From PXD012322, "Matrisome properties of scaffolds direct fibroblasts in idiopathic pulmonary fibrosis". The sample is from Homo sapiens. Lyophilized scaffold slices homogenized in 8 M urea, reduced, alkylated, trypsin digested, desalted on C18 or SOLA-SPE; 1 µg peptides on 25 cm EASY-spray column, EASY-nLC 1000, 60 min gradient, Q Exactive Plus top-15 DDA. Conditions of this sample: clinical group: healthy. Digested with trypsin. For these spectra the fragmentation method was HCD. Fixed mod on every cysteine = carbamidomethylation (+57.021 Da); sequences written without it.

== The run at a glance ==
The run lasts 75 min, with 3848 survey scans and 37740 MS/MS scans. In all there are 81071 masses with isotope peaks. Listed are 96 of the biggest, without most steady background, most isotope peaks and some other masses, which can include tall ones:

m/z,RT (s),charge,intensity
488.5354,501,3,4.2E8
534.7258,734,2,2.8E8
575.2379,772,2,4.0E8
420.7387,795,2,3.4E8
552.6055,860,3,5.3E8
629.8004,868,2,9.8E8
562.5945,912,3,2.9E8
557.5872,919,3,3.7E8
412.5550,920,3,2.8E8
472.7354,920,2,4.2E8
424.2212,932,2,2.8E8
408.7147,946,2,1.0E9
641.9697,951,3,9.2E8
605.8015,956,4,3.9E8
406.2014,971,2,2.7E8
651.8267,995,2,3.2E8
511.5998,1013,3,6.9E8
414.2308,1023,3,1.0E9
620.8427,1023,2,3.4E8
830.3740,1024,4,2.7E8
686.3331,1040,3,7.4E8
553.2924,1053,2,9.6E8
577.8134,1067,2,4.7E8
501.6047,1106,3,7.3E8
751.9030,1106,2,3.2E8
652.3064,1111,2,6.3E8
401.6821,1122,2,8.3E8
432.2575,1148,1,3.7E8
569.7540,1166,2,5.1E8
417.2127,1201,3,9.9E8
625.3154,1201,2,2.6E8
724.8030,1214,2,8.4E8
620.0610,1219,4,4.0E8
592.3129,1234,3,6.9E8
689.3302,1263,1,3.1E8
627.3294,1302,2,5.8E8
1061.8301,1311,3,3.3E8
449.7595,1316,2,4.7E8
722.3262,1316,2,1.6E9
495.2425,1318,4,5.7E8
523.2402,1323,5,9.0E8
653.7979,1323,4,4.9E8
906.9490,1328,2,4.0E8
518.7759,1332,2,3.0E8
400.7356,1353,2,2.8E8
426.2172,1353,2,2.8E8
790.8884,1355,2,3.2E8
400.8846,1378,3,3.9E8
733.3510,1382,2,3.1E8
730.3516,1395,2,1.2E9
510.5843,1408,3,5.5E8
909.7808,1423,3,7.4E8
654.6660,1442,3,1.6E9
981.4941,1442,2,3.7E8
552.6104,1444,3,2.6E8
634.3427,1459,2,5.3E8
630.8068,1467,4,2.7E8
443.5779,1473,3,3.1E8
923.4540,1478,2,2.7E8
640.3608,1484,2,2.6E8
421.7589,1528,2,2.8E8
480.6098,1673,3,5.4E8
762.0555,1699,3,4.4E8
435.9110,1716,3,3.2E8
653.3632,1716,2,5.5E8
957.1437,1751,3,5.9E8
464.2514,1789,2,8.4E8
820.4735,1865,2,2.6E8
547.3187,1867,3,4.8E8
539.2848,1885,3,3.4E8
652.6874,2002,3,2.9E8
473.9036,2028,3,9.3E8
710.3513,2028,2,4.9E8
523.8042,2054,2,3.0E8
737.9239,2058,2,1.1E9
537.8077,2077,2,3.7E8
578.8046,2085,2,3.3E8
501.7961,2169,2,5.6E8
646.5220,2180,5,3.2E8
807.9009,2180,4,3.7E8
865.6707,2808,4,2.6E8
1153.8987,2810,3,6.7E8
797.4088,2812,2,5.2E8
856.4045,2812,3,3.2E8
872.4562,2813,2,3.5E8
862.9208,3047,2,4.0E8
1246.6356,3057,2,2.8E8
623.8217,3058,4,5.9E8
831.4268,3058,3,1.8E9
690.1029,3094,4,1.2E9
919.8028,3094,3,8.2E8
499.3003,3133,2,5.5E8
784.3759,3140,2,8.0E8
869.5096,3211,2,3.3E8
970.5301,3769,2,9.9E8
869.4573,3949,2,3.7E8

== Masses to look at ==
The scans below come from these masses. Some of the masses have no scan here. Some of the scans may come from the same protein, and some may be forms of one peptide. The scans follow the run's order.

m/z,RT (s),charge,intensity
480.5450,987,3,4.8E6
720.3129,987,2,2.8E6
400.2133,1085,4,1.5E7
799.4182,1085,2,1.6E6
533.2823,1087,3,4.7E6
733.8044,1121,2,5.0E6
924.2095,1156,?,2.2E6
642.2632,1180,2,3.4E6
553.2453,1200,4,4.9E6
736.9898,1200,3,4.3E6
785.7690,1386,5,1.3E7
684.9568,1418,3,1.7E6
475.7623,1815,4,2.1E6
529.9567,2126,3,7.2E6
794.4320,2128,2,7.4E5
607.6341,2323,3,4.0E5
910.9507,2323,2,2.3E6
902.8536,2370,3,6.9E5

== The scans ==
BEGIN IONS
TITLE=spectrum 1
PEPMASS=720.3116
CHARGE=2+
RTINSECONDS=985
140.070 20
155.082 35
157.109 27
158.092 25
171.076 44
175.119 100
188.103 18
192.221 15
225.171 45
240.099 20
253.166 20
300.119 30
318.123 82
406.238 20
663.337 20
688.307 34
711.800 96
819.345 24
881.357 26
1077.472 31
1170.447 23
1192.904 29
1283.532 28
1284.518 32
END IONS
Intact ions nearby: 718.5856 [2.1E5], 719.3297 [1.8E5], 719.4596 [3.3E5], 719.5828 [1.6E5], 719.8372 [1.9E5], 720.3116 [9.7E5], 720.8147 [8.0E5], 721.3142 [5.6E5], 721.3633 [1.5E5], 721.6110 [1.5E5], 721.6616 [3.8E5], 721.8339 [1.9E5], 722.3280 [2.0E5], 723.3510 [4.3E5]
First choice: RLCEEMTGQCR
Posterior probability: 0.99
Assignments:
m/z 157.109: y1-H2O
m/z 158.092: y1-NH3
m/z 175.119: y1
m/z 253.166: b2-NH3
m/z 318.123: y2-NH3
m/z 688.307: b5
m/z 711.800: prec-NH3^2
m/z 819.345: b6
m/z 881.357: y7
m/z 1170.447: y9
m/z 1283.532: y10

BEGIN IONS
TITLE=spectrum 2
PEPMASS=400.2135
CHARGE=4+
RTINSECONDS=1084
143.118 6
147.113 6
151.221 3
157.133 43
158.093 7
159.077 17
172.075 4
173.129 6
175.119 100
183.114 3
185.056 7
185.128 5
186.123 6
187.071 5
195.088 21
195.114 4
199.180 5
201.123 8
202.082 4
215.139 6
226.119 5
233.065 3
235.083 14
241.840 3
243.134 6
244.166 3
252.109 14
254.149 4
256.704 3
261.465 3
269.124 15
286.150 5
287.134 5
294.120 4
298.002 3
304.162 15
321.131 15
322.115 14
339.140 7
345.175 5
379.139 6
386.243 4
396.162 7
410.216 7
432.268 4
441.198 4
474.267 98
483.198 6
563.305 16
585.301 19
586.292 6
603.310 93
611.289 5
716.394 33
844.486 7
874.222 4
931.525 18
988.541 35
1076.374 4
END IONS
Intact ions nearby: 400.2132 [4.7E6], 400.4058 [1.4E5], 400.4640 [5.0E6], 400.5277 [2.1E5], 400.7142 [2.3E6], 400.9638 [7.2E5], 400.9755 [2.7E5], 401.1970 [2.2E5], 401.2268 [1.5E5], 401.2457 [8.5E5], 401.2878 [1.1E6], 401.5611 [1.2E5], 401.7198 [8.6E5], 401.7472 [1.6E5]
First choice: SAISNHGSKIEGLER
Posterior probability: 0.99
Assignments:
m/z 157.133: internal-AI-CO
m/z 158.093: y1-NH3
m/z 159.077: b2
m/z 173.129: internal-IS-CO
m/z 175.119: y1
m/z 183.114: internal-IS-H2O
m/z 185.128: internal-AI
m/z 187.071: internal-EG
m/z 195.088: internal-HG
m/z 201.123: internal-IS
m/z 202.082: internal-SN
m/z 215.139: internal-IE-CO
m/z 243.134: internal-IE
m/z 244.166: a3
m/z 252.109: internal-NH
m/z 254.149: b3-H2O
m/z 286.150: y2-H2O
m/z 287.134: y2-NH3
m/z 304.162: y2
m/z 321.131: internal-SNH-H2O
m/z 339.140: internal-SNH
m/z 396.162: internal-SNHG
m/z 410.216: internal-HGSK
m/z 474.267: y4
m/z 563.305: y10^2
m/z 585.301: y5-H2O
m/z 603.310: y5
m/z 716.394: y6
m/z 844.486: y7
m/z 931.525: y8
m/z 988.541: y9

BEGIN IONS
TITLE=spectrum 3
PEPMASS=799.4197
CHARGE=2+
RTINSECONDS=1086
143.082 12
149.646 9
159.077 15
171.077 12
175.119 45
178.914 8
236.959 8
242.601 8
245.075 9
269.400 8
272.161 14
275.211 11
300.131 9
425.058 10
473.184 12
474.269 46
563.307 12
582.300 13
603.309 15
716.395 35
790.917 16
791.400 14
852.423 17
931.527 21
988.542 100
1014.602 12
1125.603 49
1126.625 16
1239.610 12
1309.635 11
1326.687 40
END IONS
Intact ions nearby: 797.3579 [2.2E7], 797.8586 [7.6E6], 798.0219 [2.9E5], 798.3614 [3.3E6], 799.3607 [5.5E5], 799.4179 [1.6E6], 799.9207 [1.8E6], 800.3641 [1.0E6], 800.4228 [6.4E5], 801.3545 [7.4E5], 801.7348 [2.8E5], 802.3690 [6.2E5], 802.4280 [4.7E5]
The same neutral mass as scan 2, at another charge and at about the same time. The peaks in common include scan 2's b2, y1, y4, y5, y6, y8, y9 and y10^2.
First choice: SAISNHGSKIEGLER
Posterior probability: 0.99
Assignments:
m/z 159.077: b2
m/z 175.119: y1
m/z 272.161: b3
m/z 474.269: y4
m/z 563.307: y10^2
m/z 582.300: b12-H2O^2
m/z 603.309: y5
m/z 716.395: y6
m/z 790.917: prec-NH3^2
m/z 931.527: y8
m/z 988.542: y9
m/z 1125.603: y10
m/z 1326.687: y12

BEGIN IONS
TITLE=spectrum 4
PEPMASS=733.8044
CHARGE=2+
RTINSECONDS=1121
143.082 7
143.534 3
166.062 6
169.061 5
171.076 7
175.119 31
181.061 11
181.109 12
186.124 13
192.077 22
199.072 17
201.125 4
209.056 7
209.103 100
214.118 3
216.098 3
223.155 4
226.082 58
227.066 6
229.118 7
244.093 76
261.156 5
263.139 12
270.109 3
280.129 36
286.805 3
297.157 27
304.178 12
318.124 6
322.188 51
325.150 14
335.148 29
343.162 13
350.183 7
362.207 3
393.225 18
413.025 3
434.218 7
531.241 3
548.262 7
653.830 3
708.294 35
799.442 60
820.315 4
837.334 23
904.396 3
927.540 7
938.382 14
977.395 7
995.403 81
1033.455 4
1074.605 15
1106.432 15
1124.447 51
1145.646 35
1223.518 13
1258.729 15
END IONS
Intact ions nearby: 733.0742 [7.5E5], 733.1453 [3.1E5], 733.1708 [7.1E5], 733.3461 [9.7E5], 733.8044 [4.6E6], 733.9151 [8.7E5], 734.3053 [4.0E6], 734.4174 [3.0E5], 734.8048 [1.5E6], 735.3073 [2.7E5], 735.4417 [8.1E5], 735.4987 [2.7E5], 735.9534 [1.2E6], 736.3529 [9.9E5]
First choice: ENVEGTECNVCR
Posterior probability: 0.99
Assignments:
m/z 175.119: y1
m/z 186.124: internal-NV-CO
m/z 201.125: internal-VE-CO
m/z 214.118: internal-NV
m/z 216.098: a2
m/z 226.082: b2-H2O
m/z 227.066: b2-NH3
m/z 229.118: internal-VE
m/z 244.093: b2
m/z 318.124: y2-NH3
m/z 325.150: b3-H2O
m/z 335.148: y2
m/z 343.162: b3
m/z 434.218: y3
m/z 531.241: y4-NH3
m/z 548.262: y4
m/z 708.294: y5
m/z 820.315: y6-NH3
m/z 837.334: y6
m/z 938.382: y7
m/z 977.395: y8-H2O
m/z 995.403: y8
m/z 1106.432: y9-H2O
m/z 1124.447: y9
m/z 1223.518: y10

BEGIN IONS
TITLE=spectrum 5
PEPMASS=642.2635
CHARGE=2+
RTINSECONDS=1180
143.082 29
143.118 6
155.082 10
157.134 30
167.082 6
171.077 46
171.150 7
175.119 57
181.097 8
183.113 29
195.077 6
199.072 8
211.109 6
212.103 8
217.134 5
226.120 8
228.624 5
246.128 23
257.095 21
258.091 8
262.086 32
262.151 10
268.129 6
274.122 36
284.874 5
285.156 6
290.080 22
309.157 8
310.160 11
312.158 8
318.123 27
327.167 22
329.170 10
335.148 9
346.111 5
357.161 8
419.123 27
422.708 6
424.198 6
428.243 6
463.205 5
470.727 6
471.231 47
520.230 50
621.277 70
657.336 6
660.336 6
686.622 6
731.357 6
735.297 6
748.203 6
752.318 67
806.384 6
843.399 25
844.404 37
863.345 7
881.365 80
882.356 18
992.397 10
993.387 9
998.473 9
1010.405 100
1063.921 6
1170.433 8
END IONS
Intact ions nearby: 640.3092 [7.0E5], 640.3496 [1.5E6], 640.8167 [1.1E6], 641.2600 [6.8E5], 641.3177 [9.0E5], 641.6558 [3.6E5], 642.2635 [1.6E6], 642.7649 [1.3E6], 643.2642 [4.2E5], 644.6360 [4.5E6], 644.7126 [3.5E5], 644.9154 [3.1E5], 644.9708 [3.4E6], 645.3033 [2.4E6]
Compared with scan 1, this peptide measures about 156.10 Da lighter. Recurring here: scan 1's y1, y7 and y9.
First choice: LCEEMTGQCR
Posterior probability: 0.99
Assignments:
m/z 175.119: y1
m/z 246.128: a2
m/z 262.086: internal-CE-CO
m/z 274.122: b2
m/z 290.080: internal-CE
m/z 318.123: y2-NH3
m/z 335.148: y2
m/z 419.123: internal-CEE
m/z 463.205: y3
m/z 520.230: y4
m/z 621.277: y5
m/z 735.297: y6-NH3
m/z 752.318: y6
m/z 863.345: y7-H2O
m/z 881.365: y7
m/z 992.397: y8-H2O
m/z 1010.405: y8
m/z 1170.433: y9

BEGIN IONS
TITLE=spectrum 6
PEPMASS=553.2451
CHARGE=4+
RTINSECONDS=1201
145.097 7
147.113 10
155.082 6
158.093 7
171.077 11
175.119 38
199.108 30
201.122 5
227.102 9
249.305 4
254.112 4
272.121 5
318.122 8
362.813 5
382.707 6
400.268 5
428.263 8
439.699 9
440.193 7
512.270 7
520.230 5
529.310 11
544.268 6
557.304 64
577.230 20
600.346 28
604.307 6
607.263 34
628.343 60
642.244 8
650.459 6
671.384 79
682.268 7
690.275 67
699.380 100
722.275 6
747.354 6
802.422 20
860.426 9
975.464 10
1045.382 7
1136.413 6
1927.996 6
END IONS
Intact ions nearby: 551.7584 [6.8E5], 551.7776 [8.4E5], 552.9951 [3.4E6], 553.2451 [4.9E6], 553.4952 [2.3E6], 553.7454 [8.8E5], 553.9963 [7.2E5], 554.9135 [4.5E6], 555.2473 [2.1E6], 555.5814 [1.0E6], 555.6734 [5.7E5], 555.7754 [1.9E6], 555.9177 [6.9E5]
First choice: RGTIEAAMPECDRDSGQCR selected as M+1
Posterior probability: 0.99
Assignments:
m/z 158.093: b3^2
m/z 175.119: y1
m/z 199.108: internal-PE-CO
m/z 227.102: internal-PE
m/z 318.122: y2-NH3
m/z 400.268: a4
m/z 428.263: b4
m/z 439.699: y7^2
m/z 520.230: y4
m/z 529.310: a5
m/z 557.304: b5
m/z 577.230: y9^2
m/z 600.346: a6
m/z 607.263: y5
m/z 628.343: b6
m/z 671.384: a7
m/z 690.275: y11^2
m/z 699.380: b7
m/z 1136.413: y9-NH3

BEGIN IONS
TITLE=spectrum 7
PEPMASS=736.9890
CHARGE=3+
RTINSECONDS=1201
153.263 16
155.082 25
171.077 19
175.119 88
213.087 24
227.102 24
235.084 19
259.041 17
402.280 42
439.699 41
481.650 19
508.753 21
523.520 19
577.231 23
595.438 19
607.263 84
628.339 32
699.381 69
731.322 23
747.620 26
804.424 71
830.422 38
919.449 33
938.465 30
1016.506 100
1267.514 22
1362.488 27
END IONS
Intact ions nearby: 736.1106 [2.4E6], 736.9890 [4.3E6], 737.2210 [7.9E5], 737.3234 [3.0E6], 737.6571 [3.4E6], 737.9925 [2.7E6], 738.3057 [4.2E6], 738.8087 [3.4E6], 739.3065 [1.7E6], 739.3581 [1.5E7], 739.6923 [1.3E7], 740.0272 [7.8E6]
First choice: RGTIEAAMPECDRDSGQCR
Posterior probability: 0.90
Assignments:
m/z 175.119: y1
m/z 227.102: internal-PE
m/z 439.699: y7^2
m/z 577.231: y9^2
m/z 607.263: y5
m/z 628.339: b6
m/z 699.381: b7
m/z 731.322: prec-NH3^3
m/z 830.422: b8

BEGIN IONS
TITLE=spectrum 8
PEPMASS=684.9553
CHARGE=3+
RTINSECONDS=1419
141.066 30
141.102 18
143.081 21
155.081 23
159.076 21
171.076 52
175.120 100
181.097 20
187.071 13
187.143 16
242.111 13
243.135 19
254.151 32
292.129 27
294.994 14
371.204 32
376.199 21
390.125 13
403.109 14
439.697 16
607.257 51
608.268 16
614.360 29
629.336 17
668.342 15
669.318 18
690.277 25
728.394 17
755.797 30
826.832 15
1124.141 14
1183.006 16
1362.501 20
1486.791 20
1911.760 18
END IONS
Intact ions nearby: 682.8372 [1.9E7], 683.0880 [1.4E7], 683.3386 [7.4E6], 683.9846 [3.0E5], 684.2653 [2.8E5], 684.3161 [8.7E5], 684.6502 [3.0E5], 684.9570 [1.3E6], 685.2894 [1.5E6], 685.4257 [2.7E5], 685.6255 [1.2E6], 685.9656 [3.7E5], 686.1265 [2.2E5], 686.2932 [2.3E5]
Relative to scan 7, this peptide measures about 156.10 Da lighter. Shared peaks include that scan's y1, y5 and y7^2.
First choice: GTIEAAMPECDRDSGQCR
Posterior probability: 0.90
Assignments:
m/z 141.066: b2-H2O
m/z 143.081: internal-AA
m/z 159.076: b2
m/z 175.120: y1
m/z 243.135: internal-IE
m/z 254.151: b3-H2O
m/z 439.697: y7^2
m/z 607.257: y5
m/z 690.277: y11^2
m/z 755.797: y12^2
m/z 826.832: y14^2
m/z 1362.501: y11-NH3

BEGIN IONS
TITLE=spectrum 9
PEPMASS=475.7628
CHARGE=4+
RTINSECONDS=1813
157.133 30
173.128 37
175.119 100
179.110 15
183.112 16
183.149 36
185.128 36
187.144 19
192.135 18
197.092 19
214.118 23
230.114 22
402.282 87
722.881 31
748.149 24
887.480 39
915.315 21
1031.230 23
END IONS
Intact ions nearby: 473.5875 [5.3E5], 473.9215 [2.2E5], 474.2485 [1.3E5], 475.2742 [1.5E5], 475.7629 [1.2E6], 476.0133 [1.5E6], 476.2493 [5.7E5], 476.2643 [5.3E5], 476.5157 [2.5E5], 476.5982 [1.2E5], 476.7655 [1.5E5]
First choice: LAASLNEARQELSDKVR
Posterior probability: 0.90
Assignments:
m/z 157.133: a2
m/z 175.119: y1
m/z 185.128: b2
m/z 230.114: internal-AAS
m/z 402.282: y3
m/z 722.881: y12^2

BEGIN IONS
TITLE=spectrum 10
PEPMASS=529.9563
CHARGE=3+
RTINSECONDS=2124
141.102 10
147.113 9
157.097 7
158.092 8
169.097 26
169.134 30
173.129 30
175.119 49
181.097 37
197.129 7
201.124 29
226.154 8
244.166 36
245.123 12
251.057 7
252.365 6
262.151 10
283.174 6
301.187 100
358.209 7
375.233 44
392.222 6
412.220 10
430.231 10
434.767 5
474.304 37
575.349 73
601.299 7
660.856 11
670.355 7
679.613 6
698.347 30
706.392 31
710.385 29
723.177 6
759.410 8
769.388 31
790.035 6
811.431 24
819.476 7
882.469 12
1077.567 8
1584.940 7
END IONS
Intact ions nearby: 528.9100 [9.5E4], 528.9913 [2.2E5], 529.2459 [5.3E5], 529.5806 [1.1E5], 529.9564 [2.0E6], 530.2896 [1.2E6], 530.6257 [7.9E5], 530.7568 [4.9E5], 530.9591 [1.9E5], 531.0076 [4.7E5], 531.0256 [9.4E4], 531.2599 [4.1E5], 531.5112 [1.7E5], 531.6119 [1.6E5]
First choice: APVSREELMTVLSR
Posterior probability: 0.99
Assignments:
m/z 141.102: a2
m/z 158.092: y1-NH3
m/z 169.097: b2
m/z 169.134: internal-PV-CO
m/z 173.129: internal-TV-CO
m/z 175.119: y1
m/z 197.129: internal-PV
m/z 201.124: internal-TV
m/z 245.123: y2-NH3
m/z 262.151: y2
m/z 358.209: y3-NH3
m/z 375.233: y3
m/z 474.304: y4
m/z 575.349: y5
m/z 660.856: y11^2
m/z 698.347: internal-PVSREE
m/z 706.392: y6
m/z 710.385: y12^2
m/z 769.388: b7
m/z 819.476: y7
m/z 882.469: b8
m/z 1077.567: y9

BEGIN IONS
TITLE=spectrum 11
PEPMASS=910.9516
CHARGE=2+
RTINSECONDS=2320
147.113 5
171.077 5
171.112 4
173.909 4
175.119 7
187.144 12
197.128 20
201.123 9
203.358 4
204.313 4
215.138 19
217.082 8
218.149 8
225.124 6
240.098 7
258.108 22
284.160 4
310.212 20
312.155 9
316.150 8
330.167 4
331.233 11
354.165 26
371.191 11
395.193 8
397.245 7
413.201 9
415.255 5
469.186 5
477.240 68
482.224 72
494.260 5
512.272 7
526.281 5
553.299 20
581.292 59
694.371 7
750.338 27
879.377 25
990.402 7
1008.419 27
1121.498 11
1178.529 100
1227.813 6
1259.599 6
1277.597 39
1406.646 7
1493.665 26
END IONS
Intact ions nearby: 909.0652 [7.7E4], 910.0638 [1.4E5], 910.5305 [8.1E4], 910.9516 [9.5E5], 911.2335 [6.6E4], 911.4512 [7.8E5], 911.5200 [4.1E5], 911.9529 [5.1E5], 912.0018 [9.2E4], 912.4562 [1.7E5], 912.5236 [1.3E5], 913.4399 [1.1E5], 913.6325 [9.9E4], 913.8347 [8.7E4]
First choice: LTLSEVGLEEASDTGSGR
Posterior probability: 0.99
Assignments:
m/z 171.112: internal-GL
m/z 175.119: y1
m/z 187.144: a2
m/z 197.128: b2-H2O
m/z 201.123: internal-LS
m/z 215.138: b2
m/z 217.082: internal-SE
m/z 310.212: b3-H2O
m/z 312.155: internal-LSE-H2O
m/z 316.150: internal-SEV
m/z 330.167: internal-LSE
m/z 397.245: b4-H2O
m/z 415.255: b4
m/z 477.240: y5
m/z 526.281: b5-H2O
m/z 750.338: y8
m/z 879.377: y9
m/z 990.402: y10-H2O
m/z 1008.419: y10
m/z 1121.498: y11
m/z 1178.529: y12
m/z 1277.597: y13
m/z 1406.646: y14
m/z 1493.665: y15

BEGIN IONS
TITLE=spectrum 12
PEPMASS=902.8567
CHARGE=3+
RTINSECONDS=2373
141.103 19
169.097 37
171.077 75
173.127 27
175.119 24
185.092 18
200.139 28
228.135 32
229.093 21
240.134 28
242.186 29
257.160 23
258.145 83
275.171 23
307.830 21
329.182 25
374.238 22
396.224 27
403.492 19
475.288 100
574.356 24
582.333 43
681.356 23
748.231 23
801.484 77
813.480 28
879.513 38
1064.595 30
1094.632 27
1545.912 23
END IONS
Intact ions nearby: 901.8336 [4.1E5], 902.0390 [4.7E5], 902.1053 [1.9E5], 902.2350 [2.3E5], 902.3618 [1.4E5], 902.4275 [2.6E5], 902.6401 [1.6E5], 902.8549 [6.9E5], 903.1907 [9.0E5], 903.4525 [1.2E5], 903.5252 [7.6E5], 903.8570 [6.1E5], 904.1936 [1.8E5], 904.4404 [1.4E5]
First choice: KLKQEVSPALNNLQQTLNIVTVQK
Posterior probability: 0.90
Assignments:
m/z 242.186: b2
m/z 257.160: y2-H2O
m/z 258.145: y2-NH3
m/z 275.171: y2
m/z 329.182: internal-TLN
m/z 374.238: y3
m/z 396.224: internal-PALN
m/z 475.288: y4
m/z 574.356: y5
m/z 801.484: y7
m/z 813.480: b7

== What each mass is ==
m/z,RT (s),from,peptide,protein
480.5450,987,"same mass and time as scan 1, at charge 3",RLCEEMTGQCR,LAMA3
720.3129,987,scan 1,RLCEEMTGQCR,LAMA3
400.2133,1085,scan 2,SAISNHGSKIEGLER,LAMA3
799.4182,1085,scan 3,SAISNHGSKIEGLER,LAMA3
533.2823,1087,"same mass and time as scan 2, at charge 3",SAISNHGSKIEGLER,LAMA3
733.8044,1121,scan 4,ENVEGTECNVCR,LAMA3
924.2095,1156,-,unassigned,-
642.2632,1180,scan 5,LCEEMTGQCR,LAMA3
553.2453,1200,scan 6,RGTIEAAMPECDRDSGQCR selected as M+1,LAMA3
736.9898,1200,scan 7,RGTIEAAMPECDRDSGQCR,LAMA3
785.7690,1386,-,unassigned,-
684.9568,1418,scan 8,GTIEAAMPECDRDSGQCR,LAMA3
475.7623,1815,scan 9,LAASLNEARQELSDKVR,LAMA3
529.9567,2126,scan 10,APVSREELMTVLSR,LAMA3
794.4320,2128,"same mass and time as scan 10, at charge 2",APVSREELMTVLSR,LAMA3
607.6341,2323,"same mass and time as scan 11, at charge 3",LTLSEVGLEEASDTGSGR,LAMA3
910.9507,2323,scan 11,LTLSEVGLEEASDTGSGR,LAMA3
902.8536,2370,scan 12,KLKQEVSPALNNLQQTLNIVTVQK,LAMA3

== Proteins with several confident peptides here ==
- Scans 1, 2, 3, 4, 5, 6, 7, 8, 9, 10, 11 and 12: 10 peptides of Laminin subunit alpha-3 (LAMA3, Q16787). These scans cover residues 1317-1327, 1361-1379, 1428-1439, 1599-1612, 1629-1646, 1879-1893, 2111-2127 and 2236-2259 of its 3333 residues.